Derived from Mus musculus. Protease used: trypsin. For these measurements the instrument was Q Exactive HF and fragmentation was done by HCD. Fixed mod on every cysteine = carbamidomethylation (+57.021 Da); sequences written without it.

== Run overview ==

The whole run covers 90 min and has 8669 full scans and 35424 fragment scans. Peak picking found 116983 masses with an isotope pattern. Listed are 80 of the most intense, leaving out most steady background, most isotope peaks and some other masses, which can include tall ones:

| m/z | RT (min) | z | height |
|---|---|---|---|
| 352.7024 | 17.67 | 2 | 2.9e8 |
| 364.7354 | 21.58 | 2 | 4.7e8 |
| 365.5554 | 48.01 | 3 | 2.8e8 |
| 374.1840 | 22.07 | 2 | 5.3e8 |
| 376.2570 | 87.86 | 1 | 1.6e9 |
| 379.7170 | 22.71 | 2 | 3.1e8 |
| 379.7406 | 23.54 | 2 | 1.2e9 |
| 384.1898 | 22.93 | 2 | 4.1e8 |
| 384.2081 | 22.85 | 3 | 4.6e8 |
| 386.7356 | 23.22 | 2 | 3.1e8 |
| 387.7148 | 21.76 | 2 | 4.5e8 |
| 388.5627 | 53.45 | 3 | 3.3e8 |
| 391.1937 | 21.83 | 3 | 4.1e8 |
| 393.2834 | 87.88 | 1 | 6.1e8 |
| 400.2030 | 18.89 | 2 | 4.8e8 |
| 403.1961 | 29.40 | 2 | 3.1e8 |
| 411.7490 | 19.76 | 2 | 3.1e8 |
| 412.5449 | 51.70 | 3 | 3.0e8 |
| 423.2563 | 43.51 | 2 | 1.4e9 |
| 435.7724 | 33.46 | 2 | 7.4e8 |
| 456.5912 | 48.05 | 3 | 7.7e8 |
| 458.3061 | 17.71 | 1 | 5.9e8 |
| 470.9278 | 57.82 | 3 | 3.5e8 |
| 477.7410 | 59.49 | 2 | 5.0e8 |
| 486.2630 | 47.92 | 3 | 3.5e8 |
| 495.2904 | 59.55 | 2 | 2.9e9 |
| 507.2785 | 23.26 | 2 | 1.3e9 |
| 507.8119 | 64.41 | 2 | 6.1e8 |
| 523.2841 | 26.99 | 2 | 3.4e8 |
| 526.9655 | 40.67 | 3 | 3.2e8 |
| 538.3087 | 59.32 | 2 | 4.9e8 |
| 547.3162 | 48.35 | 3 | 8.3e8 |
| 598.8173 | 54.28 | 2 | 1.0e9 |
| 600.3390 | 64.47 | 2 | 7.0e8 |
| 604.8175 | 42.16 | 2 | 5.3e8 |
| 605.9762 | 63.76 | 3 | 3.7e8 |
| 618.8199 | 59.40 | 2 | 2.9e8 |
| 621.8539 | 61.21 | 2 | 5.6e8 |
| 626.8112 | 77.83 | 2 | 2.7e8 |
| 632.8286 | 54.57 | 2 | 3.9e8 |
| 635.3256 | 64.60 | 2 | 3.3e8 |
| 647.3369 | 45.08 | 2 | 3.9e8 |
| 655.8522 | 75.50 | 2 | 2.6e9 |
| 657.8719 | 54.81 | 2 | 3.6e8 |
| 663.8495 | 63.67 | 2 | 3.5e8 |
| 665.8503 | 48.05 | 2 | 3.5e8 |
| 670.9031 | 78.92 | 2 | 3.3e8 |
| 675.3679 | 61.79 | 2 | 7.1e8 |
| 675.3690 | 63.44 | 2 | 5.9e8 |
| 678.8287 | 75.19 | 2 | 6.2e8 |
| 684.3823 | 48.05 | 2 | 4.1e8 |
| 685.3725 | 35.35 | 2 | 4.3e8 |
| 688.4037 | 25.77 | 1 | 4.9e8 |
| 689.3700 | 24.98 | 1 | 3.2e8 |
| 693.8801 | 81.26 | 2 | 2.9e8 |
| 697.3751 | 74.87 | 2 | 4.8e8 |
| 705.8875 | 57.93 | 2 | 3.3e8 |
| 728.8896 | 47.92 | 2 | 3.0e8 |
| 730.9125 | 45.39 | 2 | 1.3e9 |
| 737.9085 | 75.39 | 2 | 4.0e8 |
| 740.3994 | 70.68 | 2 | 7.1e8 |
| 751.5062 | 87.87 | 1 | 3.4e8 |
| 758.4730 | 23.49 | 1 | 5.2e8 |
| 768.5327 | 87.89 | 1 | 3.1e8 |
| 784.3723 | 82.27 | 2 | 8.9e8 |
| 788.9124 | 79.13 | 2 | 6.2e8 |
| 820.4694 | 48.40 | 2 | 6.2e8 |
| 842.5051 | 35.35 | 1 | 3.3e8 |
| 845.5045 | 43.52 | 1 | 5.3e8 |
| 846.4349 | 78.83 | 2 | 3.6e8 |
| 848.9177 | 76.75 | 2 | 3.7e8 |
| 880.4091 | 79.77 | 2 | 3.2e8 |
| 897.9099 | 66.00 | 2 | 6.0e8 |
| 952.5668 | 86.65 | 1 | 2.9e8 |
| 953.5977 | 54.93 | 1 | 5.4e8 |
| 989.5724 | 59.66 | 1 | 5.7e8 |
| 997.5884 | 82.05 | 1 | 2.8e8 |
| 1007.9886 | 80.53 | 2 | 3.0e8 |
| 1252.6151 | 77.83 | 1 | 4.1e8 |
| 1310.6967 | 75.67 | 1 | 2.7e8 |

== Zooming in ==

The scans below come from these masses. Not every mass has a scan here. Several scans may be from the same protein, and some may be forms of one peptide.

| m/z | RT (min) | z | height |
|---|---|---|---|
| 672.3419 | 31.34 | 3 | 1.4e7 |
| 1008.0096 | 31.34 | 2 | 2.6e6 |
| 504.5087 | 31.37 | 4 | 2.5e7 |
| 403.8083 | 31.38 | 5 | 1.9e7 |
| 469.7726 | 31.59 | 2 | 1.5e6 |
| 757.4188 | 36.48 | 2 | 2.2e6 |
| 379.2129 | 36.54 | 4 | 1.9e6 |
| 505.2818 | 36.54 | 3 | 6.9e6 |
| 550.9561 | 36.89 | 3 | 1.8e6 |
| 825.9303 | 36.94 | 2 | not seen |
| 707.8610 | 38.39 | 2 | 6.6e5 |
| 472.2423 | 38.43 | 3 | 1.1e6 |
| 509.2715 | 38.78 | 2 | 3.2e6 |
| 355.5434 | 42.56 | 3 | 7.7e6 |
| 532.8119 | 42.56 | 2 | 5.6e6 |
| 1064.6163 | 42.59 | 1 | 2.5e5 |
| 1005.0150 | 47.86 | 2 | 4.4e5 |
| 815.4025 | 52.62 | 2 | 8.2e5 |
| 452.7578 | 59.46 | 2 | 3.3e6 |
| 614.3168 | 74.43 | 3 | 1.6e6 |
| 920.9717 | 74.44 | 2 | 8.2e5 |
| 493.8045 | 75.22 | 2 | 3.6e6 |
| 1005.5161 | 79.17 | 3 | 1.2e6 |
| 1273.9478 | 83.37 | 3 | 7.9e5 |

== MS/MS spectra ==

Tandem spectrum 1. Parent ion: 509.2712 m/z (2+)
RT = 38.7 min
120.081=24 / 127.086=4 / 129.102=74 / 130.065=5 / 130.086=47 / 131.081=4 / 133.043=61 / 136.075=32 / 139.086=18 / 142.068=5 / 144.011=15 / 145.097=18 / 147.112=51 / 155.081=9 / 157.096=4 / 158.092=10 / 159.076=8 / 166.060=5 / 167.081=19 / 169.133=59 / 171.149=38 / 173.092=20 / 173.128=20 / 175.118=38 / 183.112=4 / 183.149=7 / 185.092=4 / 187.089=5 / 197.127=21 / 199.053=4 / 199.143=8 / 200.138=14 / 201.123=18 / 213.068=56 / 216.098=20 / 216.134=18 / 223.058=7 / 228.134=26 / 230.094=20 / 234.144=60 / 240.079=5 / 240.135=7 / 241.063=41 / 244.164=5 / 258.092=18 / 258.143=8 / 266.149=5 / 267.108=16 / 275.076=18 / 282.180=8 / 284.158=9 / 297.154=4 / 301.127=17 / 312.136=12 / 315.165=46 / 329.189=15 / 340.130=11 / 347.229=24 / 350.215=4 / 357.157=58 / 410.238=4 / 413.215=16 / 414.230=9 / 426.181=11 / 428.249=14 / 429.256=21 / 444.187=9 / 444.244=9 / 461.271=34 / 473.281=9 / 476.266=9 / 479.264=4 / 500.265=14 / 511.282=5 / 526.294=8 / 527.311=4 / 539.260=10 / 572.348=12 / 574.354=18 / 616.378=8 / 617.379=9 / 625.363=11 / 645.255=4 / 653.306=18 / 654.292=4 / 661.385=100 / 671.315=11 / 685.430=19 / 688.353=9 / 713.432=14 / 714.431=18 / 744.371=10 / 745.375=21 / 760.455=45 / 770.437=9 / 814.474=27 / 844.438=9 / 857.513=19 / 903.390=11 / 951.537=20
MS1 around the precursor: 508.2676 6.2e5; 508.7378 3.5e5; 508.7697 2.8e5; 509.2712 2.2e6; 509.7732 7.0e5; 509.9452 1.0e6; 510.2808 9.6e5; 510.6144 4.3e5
Peak identities:
129.102: y_1-H2O
130.086: y_1-NH3
133.043: a_1
147.112: y_1
216.134: y_2-H2O
230.094: a_2
234.144: y_2
240.079: b_2-H2O
258.092: b_2
266.149: int(PVS-H2O)
284.158: int(PVS)
297.154: int(SIN-H2O)
315.165: int(SIN)
347.229: y_3
357.157: b_3
426.181: b_4-H2O
428.249: int(SINL)
429.256: y_8++
444.187: b_4
444.244: y_4-NH3
461.271: y_4
500.265: parent-H2O++
511.282: int(PVSIN)
539.260: b_5-H2O
574.354: y_5
653.306: b_6-H2O
654.292: b_6-NH3
661.385: y_6
671.315: b_6
760.455: y_7
857.513: y_8
Potential peptides:
#1 CPVSINLSK - 99%
Source protein: Pericentriolar material 1 protein (Pcm1, Q9R0L6)
Probable co-eluting peptide: VVSQYHELVVQAR/3 at m/z 509.94, with y_1 175.118, b_2 199.143, b_4 414.230, y_4 473.281, y_5 572.348, y_6 685.430, y_7 814.474, y_8 951.537

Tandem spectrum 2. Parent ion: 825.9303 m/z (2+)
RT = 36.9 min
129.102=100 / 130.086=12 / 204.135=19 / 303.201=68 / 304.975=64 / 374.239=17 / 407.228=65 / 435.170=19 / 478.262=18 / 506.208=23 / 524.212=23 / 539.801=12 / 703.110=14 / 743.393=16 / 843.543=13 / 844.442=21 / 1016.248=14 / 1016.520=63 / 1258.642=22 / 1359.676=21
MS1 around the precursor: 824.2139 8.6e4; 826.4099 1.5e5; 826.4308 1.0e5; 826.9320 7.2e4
Peak identities:
743.393: y_6
844.442: y_7
1016.520: y_9
1258.642: y_11
1359.676: y_12
Potential peptides:
#1 KYTEITATHFQGVR - 90%
Source protein: Glycogen debranching enzyme (Agl, F8VPN4)

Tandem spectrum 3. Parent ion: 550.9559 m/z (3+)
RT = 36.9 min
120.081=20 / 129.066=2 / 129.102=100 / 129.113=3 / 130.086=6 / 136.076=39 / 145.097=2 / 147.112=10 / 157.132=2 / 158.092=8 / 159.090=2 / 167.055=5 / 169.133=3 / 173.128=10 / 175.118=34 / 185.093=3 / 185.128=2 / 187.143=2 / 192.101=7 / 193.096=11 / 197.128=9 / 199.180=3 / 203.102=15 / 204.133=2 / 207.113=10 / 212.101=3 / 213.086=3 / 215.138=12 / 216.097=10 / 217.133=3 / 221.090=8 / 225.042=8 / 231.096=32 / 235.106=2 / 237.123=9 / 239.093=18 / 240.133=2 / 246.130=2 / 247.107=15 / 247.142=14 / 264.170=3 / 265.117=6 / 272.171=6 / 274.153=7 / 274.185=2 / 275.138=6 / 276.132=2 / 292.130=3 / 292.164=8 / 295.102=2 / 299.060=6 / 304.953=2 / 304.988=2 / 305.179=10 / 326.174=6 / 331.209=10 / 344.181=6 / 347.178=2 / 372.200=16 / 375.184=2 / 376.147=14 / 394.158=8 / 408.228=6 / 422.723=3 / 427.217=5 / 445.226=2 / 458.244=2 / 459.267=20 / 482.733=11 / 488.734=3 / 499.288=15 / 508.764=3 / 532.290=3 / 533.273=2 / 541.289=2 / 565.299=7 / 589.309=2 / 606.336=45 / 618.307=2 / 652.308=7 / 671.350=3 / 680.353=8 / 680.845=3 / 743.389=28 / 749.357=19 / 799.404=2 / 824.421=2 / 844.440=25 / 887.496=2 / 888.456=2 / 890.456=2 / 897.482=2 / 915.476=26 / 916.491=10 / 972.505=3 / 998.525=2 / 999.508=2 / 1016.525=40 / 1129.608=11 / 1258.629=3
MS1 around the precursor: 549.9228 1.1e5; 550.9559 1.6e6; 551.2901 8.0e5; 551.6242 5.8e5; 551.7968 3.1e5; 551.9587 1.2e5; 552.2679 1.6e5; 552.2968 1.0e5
Same neutral mass as scan 2, at another charge and at about the same time. Shared peaks include scan 2's y_6, y_7 and y_9.
Peak identities:
120.081: imm. F
129.113: imm. R
136.076: imm. Y
158.092: y_1-NH3
175.118: y_1
187.143: int(IT-CO)
197.128: int(IT-H2O)
203.102: int(TE-CO)
213.086: int(TE-H2O)
215.138: int(IT)
231.096: int(TE)
237.123: int(YT-CO)
247.107: int(YT-H2O)
264.170: a_2
265.117: int(YT)
274.153: b_2-H2O
274.185: y_2
275.138: b_2-NH3
276.132: int(FQ)
292.164: b_2
331.209: y_3
344.181: int(TEI)
372.200: y_6++
376.147: int(YTE-H2O)
394.158: int(YTE)
422.723: y_7++
445.226: int(TEIT)
458.244: y_8++
459.267: y_4
508.764: y_9++
589.309: y_5-NH3
606.336: y_5
618.307: b_5-NH3
671.350: y_12-H2O++
680.353: y_12++
743.389: y_6
844.440: y_7
890.456: b_8-H2O
915.476: y_8
999.508: y_9-NH3
1016.525: y_9
1129.608: y_10
Potential peptides:
#1 KYTEITATHFQGVR - 99%
Source protein: Glycogen debranching enzyme (Agl, F8VPN4)

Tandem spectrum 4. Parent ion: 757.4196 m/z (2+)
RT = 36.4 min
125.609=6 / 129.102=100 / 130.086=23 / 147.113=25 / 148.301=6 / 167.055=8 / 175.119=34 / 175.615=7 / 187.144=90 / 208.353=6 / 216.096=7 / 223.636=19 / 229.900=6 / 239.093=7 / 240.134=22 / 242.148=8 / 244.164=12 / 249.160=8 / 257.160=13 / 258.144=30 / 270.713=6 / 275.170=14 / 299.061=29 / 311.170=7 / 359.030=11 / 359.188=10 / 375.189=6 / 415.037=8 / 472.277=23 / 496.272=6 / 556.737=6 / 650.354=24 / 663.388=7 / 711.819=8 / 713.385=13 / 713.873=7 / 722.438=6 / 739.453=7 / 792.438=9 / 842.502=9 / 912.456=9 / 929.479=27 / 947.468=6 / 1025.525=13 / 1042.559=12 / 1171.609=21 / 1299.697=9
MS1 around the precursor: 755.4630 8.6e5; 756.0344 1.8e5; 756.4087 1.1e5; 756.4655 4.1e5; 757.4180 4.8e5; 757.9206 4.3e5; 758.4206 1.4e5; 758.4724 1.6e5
Peak identities:
129.102: y_1-H2O
130.086: y_1-NH3
147.113: y_1
187.144: a_2
242.148: int(LQ)
257.160: y_2-H2O
258.144: y_2-NH3
275.170: y_2
472.277: b_4
650.354: y_10++
663.388: y_5
792.438: y_6
912.456: y_7-NH3
929.479: y_7
1025.525: y_8-NH3
1042.559: y_8
1171.609: y_9
1299.697: y_10
Potential peptides:
#1 TIKEIHEQFLQK - 99%
Source protein: RIKEN cDNA 1700013H16 gene (1700013H16Rik, Q9DAC5)

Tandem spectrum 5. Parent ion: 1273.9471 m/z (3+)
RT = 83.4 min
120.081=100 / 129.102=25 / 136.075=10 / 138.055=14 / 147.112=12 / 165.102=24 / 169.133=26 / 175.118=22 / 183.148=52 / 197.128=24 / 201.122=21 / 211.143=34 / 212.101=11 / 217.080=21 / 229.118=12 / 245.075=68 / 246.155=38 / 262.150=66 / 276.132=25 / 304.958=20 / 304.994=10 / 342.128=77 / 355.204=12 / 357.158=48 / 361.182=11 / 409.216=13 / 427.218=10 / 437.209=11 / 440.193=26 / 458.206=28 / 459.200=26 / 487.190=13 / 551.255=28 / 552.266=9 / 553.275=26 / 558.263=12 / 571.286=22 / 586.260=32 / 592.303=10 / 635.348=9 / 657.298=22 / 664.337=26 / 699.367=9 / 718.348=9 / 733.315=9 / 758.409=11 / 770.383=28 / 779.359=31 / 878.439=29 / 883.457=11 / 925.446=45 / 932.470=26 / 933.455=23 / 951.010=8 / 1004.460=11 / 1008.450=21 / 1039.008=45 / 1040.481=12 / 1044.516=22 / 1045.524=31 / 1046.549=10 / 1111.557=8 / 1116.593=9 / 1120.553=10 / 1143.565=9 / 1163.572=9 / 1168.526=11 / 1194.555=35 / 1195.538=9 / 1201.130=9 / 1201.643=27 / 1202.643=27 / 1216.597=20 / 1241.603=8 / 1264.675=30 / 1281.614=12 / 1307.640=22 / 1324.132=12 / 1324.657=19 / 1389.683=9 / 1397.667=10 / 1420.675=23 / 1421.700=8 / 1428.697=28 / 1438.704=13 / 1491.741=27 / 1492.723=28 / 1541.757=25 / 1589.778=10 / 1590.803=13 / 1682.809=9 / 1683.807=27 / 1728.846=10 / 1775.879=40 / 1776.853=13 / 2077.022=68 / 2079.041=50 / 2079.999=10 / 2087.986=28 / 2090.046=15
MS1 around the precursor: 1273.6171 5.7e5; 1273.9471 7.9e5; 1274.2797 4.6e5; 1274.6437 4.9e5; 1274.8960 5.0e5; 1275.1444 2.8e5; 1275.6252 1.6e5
Peak identities:
120.081: imm. F
129.102: y_1-H2O
147.112: y_1
217.080: a_2
245.075: b_2
342.128: b_3
357.158: int(PVC)
361.182: y_6++
437.209: b_4-H2O
458.206: int(PVCT)
552.266: b_5
553.275: b_5 iso1
571.286: int(PVCTI)
592.303: y_5
925.446: y_8
1040.481: y_9
1044.516: y_18++
1168.526: y_10
1216.597: y_22++
1241.603: b_11-H2O
1281.614: y_11
1324.132: y_24++
1397.667: y_25++
1428.697: y_12
1438.704: b_26-H2O++
1541.757: y_13
1682.809: y_30++
1775.879: y_15
2087.986: y_18
Potential peptides:
#1 DEPLPVCTIFSQATATPSQPHLFLQDGFESQMVK as its M+1 isotope - 99%
Source protein: Trafficking protein particle complex subunit 12 (Trappc12, Q8K2L8)

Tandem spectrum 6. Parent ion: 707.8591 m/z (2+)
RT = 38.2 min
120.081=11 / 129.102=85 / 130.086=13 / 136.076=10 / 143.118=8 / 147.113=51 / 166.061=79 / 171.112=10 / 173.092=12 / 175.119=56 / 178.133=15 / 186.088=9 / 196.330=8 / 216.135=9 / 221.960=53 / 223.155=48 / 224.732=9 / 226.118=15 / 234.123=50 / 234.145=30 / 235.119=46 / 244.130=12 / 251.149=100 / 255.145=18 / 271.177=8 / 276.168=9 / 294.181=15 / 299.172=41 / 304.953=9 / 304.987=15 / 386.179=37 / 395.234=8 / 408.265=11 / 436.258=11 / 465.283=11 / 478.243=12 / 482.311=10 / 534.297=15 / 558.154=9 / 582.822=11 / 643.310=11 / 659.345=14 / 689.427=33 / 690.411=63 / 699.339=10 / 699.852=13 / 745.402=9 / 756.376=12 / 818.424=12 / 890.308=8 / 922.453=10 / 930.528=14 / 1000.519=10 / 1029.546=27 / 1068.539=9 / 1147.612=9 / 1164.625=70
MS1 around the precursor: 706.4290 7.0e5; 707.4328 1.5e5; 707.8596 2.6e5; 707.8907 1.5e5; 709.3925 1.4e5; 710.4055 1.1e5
Peak identities:
175.119: y_1
276.168: y_2
386.179: b_3
659.345: y_6
699.339: parent-NH3++
756.376: b_6
922.453: b_8-H2O
1029.546: y_9
1068.539: b_9
Potential peptides:
#1 RNDAWLPSQATR - 90%
Source protein: Trafficking protein particle complex subunit 12 (Trappc12, Q8K2L8)

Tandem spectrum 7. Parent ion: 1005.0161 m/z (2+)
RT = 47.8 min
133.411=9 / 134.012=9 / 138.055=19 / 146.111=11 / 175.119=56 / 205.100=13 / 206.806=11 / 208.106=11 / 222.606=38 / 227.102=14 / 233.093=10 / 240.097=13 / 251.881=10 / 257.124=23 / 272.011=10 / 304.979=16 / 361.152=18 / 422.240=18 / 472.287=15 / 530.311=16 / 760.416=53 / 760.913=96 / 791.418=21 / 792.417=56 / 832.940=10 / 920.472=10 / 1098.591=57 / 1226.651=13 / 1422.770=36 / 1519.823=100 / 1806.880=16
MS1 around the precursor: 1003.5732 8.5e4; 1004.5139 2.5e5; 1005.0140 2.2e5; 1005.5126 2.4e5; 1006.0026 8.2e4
Peak identities:
175.119: y_1
205.100: a_2
233.093: b_2
257.124: int(QQ)
361.152: b_3
422.240: int(QPPV)
472.287: y_4
760.416: y_14++
760.913: y_14++ iso1
1098.591: y_10
1226.651: y_11
1422.770: y_13
1519.823: y_14
Potential peptides:
#1 TMQQPPVQPLNSSQPSLR as its M+1 isotope - 90%
Source protein: Trinucleotide repeat-containing gene 6C protein (Tnrc6c, Q3UHC0)

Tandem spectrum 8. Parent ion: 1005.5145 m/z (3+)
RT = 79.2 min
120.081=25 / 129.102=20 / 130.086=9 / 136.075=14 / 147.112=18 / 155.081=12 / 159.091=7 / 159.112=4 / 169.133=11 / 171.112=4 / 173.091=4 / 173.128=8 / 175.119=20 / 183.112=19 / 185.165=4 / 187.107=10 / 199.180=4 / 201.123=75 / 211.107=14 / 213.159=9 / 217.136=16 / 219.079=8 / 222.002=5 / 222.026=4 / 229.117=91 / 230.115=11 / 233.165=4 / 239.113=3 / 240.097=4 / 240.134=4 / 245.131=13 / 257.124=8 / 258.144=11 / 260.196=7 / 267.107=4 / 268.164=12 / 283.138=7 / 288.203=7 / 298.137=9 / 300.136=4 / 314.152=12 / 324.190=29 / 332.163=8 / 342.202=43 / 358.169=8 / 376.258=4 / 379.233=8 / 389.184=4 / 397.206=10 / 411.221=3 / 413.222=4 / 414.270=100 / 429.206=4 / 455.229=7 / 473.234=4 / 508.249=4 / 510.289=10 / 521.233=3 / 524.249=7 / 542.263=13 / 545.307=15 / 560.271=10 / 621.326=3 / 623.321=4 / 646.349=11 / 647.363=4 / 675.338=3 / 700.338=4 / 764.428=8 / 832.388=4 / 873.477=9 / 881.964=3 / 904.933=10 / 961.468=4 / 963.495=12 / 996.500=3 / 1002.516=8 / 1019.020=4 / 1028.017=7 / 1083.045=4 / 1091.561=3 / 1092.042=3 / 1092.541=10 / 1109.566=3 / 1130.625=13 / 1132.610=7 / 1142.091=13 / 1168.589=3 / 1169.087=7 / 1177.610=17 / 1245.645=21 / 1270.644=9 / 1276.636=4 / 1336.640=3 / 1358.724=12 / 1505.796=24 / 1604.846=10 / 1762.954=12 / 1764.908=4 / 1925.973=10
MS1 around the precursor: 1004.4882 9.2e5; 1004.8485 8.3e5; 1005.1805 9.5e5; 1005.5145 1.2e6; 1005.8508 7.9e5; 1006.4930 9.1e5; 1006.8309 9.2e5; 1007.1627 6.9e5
Peak identities:
120.081: imm. F
129.102: y_1-H2O
130.086: y_1-NH3
136.075: imm. Y
147.112: y_1
155.081: int(PG)
159.112: y_3++
171.112: int(VA)
173.091: int(AT)
185.165: int(VL-CO)
187.107: int(SV)
201.123: a_2
211.107: b_2-H2O
213.159: int(VL)
217.136: int(LM-CO)
219.079: int(MS)
229.117: b_2
240.134: int(KE-H2O)
245.131: int(LM)
257.124: int(QQ)
258.144: int(KE)
260.196: y_2
268.164: int(PGL)
314.152: int(LMS-H2O)
324.190: b_3-H2O
332.163: int(LMS)
342.202: b_3
358.169: int(TQQ)
389.184: int(MSVA)
414.270: y_4
429.206: int(ATQQ)
455.229: b_4-H2O
473.234: b_4
521.233: int(TQQY)
542.263: b_5-H2O
545.307: y_5
560.271: b_5
623.321: y_11++
646.349: y_6
873.477: y_8
881.964: y_16++
963.495: y_17++
1002.516: y_9
1019.020: y_18-NH3++
1083.045: y_19-NH3++
1091.561: y_19++
1130.625: y_10
1142.091: y_20++
1168.589: y_21-H2O++
1169.087: y_21-NH3++
1177.610: y_21++
1245.645: y_11
1270.644: y_23++
1358.724: y_12
1505.796: y_13
1604.846: y_14
1762.954: y_16
1925.973: y_17
Potential peptides:
#1 EVLMSVATQQYGTVFIDKENLTMPGLK as its M+2 isotope - 99%
Source protein: Trafficking protein particle complex subunit 12 (Trappc12, Q8K2L8)

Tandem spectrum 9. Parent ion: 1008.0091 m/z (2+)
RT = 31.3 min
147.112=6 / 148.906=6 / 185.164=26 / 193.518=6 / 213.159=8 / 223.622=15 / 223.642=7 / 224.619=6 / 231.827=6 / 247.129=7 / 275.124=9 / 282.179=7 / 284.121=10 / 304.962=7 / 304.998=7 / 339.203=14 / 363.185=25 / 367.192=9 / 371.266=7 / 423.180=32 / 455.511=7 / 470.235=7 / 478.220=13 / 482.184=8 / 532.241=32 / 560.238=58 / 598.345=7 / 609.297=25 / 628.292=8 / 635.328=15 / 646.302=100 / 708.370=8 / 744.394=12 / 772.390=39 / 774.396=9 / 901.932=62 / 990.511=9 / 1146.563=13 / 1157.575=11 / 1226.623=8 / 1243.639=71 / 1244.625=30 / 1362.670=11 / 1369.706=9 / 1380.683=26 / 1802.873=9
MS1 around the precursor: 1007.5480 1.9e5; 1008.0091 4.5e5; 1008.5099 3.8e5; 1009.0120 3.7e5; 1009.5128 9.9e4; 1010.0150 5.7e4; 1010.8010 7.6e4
Peak identities:
147.112: y_1
185.164: a_2
213.159: b_2
247.129: int(HH-CO)
275.124: int(HH)
284.121: int(PAD)
339.203: int(PIQ)
363.185: y_3
423.180: int(PGMH)
478.220: y_4
560.238: int(PGMHH)
628.292: y_6-H2O
635.328: b_6
646.302: y_6
744.394: a_7
772.390: b_7
774.396: y_7
901.932: y_16++
1146.563: y_10
1226.623: y_11-NH3
1243.639: y_11
1362.670: y_12-H2O
1369.706: b_12
1380.683: y_12
1802.873: y_16
Potential peptides:
#1 VLPGMHHPIQMKPADSEK - 99%
Source protein: CUGBP Elav-like family member 1 (Celf1, P28659)

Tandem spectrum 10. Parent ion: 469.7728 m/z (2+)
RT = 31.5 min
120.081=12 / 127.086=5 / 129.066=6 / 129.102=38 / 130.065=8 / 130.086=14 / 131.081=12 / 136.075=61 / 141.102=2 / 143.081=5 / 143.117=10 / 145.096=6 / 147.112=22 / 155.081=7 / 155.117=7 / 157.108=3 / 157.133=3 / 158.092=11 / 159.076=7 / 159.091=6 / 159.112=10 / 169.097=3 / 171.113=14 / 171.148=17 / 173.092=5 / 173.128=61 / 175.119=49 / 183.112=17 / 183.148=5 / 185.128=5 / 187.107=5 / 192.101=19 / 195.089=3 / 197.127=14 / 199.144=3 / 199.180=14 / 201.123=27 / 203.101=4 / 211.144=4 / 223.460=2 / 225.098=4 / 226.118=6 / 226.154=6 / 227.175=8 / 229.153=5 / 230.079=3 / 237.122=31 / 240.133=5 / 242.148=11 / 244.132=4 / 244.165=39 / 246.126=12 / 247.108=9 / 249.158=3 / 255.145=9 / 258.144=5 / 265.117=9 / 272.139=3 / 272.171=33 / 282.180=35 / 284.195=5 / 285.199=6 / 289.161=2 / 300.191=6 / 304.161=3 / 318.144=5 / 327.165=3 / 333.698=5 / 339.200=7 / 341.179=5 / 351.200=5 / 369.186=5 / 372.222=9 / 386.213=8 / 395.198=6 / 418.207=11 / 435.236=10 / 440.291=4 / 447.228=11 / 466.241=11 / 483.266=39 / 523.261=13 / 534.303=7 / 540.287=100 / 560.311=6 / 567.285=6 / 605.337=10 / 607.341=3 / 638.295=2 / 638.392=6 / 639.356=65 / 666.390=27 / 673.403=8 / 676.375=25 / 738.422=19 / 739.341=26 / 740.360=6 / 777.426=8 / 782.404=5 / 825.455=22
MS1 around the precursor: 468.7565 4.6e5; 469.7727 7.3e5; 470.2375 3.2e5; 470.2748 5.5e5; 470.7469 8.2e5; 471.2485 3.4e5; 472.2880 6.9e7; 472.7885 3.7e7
Peak identities:
157.108: y_1-H2O
158.092: y_1-NH3
173.128: a_2
175.119: y_1
183.112: b_2-H2O
201.123: b_2
282.180: b_3-H2O
289.161: y_2
300.191: b_3
351.200: int(VGPP)
369.186: y_3-NH3
386.213: y_3
466.241: y_4-NH3
483.266: y_4
523.261: y_5-NH3
540.287: y_5
639.356: y_6
738.422: y_7
825.455: y_8
Potential peptides:
#1 LSVVGPPNR - 99%
Source protein: Mitogen-activated protein kinase kinase kinase 2 (Map3k2, Q61083)

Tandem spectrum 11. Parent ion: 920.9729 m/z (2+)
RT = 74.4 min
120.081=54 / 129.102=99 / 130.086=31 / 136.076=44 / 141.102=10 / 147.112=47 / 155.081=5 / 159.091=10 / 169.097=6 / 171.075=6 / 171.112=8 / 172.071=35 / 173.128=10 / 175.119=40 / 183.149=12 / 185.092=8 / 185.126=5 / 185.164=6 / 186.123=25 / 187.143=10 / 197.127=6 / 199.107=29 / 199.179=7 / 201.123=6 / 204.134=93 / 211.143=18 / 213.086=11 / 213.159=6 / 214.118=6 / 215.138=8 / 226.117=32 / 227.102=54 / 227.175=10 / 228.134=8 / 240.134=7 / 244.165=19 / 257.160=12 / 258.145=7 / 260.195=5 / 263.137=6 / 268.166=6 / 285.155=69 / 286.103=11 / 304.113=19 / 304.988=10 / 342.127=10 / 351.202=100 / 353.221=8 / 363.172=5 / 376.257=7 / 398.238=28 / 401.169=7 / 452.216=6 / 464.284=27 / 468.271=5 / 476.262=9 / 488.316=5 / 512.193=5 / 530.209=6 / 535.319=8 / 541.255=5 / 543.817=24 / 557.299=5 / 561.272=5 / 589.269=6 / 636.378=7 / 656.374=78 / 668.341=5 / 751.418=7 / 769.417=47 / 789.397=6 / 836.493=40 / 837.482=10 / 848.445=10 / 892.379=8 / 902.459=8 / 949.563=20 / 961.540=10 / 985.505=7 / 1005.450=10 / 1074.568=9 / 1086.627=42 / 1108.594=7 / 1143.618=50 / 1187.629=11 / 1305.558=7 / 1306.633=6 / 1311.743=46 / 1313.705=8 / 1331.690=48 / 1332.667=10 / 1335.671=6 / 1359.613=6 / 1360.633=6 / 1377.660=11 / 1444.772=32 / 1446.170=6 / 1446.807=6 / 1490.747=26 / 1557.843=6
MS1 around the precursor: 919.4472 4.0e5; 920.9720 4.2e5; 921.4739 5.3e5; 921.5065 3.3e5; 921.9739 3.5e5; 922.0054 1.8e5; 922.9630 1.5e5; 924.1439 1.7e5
Peak identities:
120.081: imm. F
129.102: y_1-H2O
130.086: y_1-NH3
147.112: y_1
171.075: b_2-H2O
173.128: int(LS-CO)
185.092: int(DP-CO)
186.123: y_2-H2O
187.143: int(LT-CO)
197.127: int(LT-H2O)
199.107: int(PE-CO)
201.123: int(LS)
204.134: y_2
213.086: int(DP)
215.138: int(LT)
226.117: int(PQ)
227.102: int(PE)
286.103: b_3-H2O
304.113: b_3
342.127: int(DPE)
351.202: y_3
401.169: b_4
452.216: int(PEPQ)
464.284: y_4
476.262: int(PQHL)
512.193: b_5-H2O
530.209: b_5
535.319: y_5
543.817: y_10++
589.269: int(PEPQH)
636.378: y_6
656.374: y_12++
769.417: y_14++
836.493: y_8
892.379: b_8
949.563: y_9
1005.450: b_9
1086.627: y_10
1306.633: b_12
1311.743: y_12
1360.633: b_13-NH3
1377.660: b_13
1490.747: b_14
Potential peptides:
#1 TSDPEPQHLSLTALFGK - 99%
Source protein: mRNA-decapping enzyme 1B (Dcp1b, Q3U564)

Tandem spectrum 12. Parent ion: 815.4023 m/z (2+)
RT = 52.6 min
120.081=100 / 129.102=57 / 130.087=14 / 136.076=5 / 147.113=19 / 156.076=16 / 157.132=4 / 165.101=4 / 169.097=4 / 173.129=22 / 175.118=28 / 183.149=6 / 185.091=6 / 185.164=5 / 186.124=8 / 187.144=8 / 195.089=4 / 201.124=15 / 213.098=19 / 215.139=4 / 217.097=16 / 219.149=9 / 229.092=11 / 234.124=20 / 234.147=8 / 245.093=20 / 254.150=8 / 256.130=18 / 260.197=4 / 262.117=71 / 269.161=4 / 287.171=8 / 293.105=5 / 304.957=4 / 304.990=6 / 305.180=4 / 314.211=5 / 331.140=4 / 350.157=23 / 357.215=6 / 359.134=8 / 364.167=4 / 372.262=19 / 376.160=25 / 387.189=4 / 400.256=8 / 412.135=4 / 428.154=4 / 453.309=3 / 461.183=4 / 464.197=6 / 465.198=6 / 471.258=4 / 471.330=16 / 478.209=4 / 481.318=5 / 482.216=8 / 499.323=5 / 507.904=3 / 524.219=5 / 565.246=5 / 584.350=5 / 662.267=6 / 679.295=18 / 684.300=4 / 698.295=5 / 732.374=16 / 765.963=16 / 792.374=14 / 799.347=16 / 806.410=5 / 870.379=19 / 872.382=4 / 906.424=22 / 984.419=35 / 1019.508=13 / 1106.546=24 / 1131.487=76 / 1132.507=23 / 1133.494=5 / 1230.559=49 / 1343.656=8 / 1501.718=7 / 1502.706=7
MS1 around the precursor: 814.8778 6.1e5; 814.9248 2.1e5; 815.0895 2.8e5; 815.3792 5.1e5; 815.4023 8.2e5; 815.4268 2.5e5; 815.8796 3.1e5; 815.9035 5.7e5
Peak identities:
120.081: imm. F
169.097: b_2-NH3
175.118: y_1
186.124: b_2
269.161: b_3-H2O
287.171: b_3
372.262: a_4
400.256: b_4
465.198: y_3-NH3
471.330: a_5
481.318: b_5-H2O
482.216: y_3
499.323: b_5
698.295: y_5
799.347: y_6
806.410: parent-H2O++
870.379: y_7
984.419: y_8
1131.487: y_9
1230.559: y_10
1343.656: y_11
1501.718: y_13
Potential peptides:
#1 KGTIVFNATSEFCR - 99%
Source protein: U4/U6.U5 tri-snRNP-associated protein 1 (Sart1, Q9Z315)

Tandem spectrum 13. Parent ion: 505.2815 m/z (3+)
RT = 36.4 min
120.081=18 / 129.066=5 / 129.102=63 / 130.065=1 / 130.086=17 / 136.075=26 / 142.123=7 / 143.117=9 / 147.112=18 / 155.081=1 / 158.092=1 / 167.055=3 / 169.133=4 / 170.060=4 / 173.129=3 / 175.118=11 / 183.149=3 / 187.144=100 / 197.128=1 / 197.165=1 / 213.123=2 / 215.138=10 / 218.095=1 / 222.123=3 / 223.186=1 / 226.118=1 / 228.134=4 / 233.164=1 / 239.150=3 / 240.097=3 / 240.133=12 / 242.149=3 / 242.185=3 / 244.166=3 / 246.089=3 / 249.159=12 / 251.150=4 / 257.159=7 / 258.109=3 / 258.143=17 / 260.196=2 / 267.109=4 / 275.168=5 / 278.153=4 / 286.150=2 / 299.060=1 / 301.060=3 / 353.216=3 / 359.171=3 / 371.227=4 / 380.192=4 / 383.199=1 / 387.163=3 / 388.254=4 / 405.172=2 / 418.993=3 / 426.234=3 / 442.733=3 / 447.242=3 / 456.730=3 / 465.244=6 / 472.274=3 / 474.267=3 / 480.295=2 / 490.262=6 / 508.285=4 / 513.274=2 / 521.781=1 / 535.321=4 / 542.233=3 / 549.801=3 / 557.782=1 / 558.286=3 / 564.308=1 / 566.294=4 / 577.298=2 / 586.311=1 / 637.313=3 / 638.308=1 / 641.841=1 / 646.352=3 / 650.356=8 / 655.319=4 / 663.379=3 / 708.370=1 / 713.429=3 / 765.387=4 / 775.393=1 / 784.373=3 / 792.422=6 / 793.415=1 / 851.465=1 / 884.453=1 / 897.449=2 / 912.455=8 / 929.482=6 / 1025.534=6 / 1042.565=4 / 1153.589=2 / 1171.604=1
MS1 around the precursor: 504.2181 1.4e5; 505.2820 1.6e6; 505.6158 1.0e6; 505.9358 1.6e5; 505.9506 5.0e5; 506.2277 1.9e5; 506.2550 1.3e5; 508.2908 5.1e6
The same neutral mass as scan 4, at another charge and at about the same time. The peaks in common include scan 4's y_1, y_2, y_5, y_6, y_7, y_8, y_9 and y_10++.
Peak identities:
120.081: imm. F
129.102: y_1-H2O
130.086: y_1-NH3
147.112: y_1
187.144: a_2
197.128: b_2-H2O
215.138: b_2
240.097: int(EQ-H2O)
242.149: int(LQ)
242.185: int(IK)
251.150: int(IH)
257.159: y_2-H2O
258.109: int(EQ)
258.143: y_2-NH3
267.109: int(HE)
275.168: y_2
371.227: y_3-NH3
380.192: int(EIH)
388.254: y_3
426.234: b_7++
456.730: y_7-NH3++
465.244: y_7++
472.274: b_4
490.262: b_8++
508.285: int(KEIH)
513.274: y_8-NH3++
521.781: y_8++
535.321: y_4
542.233: int(HEQF)
577.298: y_9-H2O++
586.311: y_9++
641.841: y_10-NH3++
646.352: y_5-NH3
650.356: y_10++
663.379: y_5
775.393: y_6-NH3
792.422: y_6
851.465: b_7
912.455: y_7-NH3
929.482: y_7
1025.534: y_8-NH3
1042.565: y_8
1153.589: y_9-H2O
1171.604: y_9
Potential peptides:
#1 TIKEIHEQFLQK - 99%
Source protein: RIKEN cDNA 1700013H16 gene (1700013H16Rik, Q9DAC5)

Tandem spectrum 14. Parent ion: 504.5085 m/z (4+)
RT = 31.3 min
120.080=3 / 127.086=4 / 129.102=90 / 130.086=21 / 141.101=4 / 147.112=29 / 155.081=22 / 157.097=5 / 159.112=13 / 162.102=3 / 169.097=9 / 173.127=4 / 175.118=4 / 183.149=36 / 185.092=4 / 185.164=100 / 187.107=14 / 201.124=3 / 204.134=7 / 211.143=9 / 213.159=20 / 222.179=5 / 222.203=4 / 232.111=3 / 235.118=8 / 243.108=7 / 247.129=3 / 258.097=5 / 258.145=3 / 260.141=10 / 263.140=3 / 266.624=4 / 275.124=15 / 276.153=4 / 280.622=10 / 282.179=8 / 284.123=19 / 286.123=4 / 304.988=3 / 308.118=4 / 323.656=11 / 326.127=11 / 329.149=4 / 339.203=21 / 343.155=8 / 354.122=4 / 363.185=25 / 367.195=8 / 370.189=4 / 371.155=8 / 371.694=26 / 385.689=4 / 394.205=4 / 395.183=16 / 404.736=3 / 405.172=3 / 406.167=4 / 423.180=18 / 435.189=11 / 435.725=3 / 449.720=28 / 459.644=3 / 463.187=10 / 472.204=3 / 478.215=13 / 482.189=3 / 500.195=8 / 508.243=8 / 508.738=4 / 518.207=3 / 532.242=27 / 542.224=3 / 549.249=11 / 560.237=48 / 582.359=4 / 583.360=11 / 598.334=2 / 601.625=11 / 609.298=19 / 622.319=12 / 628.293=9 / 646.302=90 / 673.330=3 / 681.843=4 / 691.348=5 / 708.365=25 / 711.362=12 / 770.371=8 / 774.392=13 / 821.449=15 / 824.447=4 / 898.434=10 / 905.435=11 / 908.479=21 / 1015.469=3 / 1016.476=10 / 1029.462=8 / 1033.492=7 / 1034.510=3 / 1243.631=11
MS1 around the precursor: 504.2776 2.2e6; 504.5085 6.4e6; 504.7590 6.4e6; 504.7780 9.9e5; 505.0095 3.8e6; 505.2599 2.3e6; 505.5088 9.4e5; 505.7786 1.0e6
Same neutral mass as scan 9, in a different charge state and at about the same time. Shared peaks include scan 9's b_2, y_1, y_3, y_4, y_6, y_7 and y_11.
Peak identities:
129.102: y_1-H2O
130.086: y_1-NH3
147.112: y_1
185.164: a_2
213.159: b_2
258.145: y_2-H2O
276.153: y_2
284.123: int(PAD)
286.123: int(PGM)
323.656: y_6++
326.127: int(GMH)
339.203: int(PIQ)
363.185: y_3
371.155: int(PADS)
406.167: int(MHH)
423.180: int(PGMH)
463.187: int(GMHH)
478.215: y_4
500.195: int(PADSE)
508.243: y_9-H2O++
508.738: y_9-NH3++
549.249: y_5
560.237: int(PGMHH)
598.334: int(PIQMK)
601.625: y_16+++
622.319: y_11++
628.293: y_6-H2O
646.302: y_6
681.843: y_12-H2O++
774.392: y_7
905.435: y_8
1016.476: y_9-NH3
1033.492: y_9
1243.631: y_11
Potential peptides:
#1 VLPGMHHPIQMKPADSEK - 99%
Source protein: CUGBP Elav-like family member 1 (Celf1, P28659)

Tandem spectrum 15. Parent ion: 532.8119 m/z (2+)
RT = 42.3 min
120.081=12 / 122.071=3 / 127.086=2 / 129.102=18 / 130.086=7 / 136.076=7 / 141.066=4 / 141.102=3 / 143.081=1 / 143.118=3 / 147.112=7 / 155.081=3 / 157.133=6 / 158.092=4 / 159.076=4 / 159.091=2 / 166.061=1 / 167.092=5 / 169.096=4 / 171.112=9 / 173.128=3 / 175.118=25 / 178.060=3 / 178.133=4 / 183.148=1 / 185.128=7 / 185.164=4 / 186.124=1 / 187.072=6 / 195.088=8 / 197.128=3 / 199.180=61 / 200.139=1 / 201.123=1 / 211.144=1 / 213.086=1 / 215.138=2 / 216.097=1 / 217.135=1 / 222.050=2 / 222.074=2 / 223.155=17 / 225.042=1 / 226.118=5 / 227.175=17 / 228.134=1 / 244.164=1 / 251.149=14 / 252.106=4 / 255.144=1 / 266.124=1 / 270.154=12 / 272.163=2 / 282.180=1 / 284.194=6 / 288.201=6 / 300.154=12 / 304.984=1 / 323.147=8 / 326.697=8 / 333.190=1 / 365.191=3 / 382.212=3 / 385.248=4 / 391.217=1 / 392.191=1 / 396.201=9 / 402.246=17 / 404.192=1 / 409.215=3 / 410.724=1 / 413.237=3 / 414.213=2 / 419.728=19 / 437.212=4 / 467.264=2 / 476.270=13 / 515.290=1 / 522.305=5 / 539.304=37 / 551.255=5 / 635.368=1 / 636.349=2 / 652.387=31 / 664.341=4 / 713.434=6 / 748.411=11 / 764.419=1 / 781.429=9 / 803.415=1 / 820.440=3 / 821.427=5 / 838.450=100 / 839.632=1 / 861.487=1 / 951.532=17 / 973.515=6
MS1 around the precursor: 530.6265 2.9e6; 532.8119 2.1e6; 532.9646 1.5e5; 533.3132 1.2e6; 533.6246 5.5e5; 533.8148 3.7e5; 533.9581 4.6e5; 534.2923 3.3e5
Peak identities:
143.118: int(LG-CO)
158.092: y_1-NH3
159.076: int(GE-CO)
171.112: int(LG)
175.118: y_1
187.072: int(GE)
199.180: a_2
200.139: int(NL-CO)
223.155: int(LH-CO)
227.175: b_2
228.134: int(NL)
251.149: int(LH)
252.106: int(HN)
270.154: y_4++
284.194: b_3
288.201: y_2
300.154: int(LGE)
326.697: y_5++
365.191: int(LHN)
382.212: y_6-H2O++
391.217: y_6++
402.246: y_3
410.724: y_7-H2O++
413.237: b_4
419.728: y_7++
437.212: int(GELH)
467.264: y_8-H2O++
476.270: y_8++
539.304: y_4
652.387: y_5
781.429: y_6
820.440: y_7-H2O
821.427: y_7-NH3
838.450: y_7
951.532: y_8
Potential peptides:
#1 LLGELHNLR - 99%
Source protein: Pericentriolar material 1 protein (Pcm1, Q9R0L6)

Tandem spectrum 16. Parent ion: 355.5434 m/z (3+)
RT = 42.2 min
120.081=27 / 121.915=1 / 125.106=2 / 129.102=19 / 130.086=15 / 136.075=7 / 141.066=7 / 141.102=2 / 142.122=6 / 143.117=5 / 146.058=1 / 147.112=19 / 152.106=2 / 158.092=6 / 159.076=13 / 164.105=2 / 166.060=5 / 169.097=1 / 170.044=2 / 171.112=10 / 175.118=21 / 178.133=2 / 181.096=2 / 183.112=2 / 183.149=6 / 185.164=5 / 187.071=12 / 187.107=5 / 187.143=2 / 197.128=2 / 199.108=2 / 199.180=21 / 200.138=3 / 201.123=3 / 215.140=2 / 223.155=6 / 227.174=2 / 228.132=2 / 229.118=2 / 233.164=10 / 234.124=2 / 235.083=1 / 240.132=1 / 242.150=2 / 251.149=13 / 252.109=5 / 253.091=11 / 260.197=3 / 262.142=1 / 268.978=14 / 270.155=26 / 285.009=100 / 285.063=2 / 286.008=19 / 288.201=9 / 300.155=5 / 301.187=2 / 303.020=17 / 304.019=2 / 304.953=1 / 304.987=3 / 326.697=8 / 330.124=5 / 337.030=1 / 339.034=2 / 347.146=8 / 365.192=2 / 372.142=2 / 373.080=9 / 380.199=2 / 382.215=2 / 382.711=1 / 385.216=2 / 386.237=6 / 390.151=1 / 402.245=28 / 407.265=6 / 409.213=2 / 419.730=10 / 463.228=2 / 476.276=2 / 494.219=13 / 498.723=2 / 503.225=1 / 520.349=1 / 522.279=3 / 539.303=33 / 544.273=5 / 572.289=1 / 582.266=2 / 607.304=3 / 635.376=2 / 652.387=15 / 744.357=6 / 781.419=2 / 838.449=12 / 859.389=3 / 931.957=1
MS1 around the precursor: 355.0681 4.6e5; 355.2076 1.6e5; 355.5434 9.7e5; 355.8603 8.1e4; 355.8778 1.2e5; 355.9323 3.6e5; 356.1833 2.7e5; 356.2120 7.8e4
Same neutral mass as scan 15, in a different charge state and at about the same time. The peaks in common include scan 15's y_2, y_3, y_4, y_4++, y_5, y_5++, y_7 and y_7++.
Peak identities:
158.092: y_1-NH3
175.118: y_1
199.180: a_2
227.174: b_2
270.155: y_4++
288.201: y_2
300.155: int(LGE)
326.697: y_5++
365.192: int(LHN)
382.215: y_6-H2O++
385.216: y_3-NH3
402.245: y_3
419.730: y_7++
522.279: y_4-NH3
539.303: y_4
652.387: y_5
838.449: y_7
Potential peptides:
#1 LLGELHNLR - 99%
Source protein: Pericentriolar material 1 protein (Pcm1, Q9R0L6)

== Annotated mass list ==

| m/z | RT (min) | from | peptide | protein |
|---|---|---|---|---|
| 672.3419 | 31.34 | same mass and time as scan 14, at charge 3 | VLPGMHHPIQMKPADSEK | Celf1 |
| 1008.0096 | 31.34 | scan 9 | VLPGMHHPIQMKPADSEK | Celf1 |
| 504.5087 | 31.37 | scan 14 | VLPGMHHPIQMKPADSEK | Celf1 |
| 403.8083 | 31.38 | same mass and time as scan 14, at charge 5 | VLPGMHHPIQMKPADSEK | Celf1 |
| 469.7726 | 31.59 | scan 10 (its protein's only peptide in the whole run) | LSVVGPPNR | Map3k2 (rests on one peptide) |
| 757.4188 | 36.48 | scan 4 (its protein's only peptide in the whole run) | TIKEIHEQFLQK | RIKEN cDNA 1700013H16 gene (Q9DAC5) (rests on one peptide) |
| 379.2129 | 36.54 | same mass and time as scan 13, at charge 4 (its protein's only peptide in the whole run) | TIKEIHEQFLQK | RIKEN cDNA 1700013H16 gene (Q9DAC5) (rests on one peptide) |
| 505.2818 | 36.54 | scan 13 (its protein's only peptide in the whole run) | TIKEIHEQFLQK | RIKEN cDNA 1700013H16 gene (Q9DAC5) (rests on one peptide) |
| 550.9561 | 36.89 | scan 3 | KYTEITATHFQGVR | Agl |
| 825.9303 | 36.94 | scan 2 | KYTEITATHFQGVR | Agl |
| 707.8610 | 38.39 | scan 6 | RNDAWLPSQATR | Trappc12 |
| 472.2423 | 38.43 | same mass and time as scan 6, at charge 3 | RNDAWLPSQATR | Trappc12 |
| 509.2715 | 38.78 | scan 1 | CPVSINLSK | Pcm1 |
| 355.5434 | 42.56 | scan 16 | LLGELHNLR | Pcm1 |
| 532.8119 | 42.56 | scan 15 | LLGELHNLR | Pcm1 |
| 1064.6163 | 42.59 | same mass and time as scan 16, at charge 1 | LLGELHNLR | Pcm1 |
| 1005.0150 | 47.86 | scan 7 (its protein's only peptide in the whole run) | TMQQPPVQPLNSSQPSLR as its M+1 isotope | Tnrc6c (rests on one peptide) |
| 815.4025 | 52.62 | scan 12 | KGTIVFNATSEFCR | Sart1 |
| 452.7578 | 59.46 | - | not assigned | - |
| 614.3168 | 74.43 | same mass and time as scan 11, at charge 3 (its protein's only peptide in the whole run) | TSDPEPQHLSLTALFGK | Dcp1b (rests on one peptide) |
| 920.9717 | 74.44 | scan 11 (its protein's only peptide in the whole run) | TSDPEPQHLSLTALFGK | Dcp1b (rests on one peptide) |
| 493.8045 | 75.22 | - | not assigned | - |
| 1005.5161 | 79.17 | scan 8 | EVLMSVATQQYGTVFIDKENLTMPGLK as its M+2 isotope | Trappc12 |
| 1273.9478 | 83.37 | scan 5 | DEPLPVCTIFSQATATPSQPHLFLQDGFESQMVK as its M+1 isotope | Trappc12 |

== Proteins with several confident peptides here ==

- Scans 1, 15 and 16: 2 peptides of Pericentriolar material 1 protein (Pcm1, Q9R0L6). These scans cover residues 413-421 and 1780-1788 of its 2025 residues.
- Scans 5, 6 and 8: 3 peptides of Trafficking protein particle complex subunit 12 (Trappc12, Q8K2L8). These scans cover residues 198-231 and 368-406 of its 797 residues.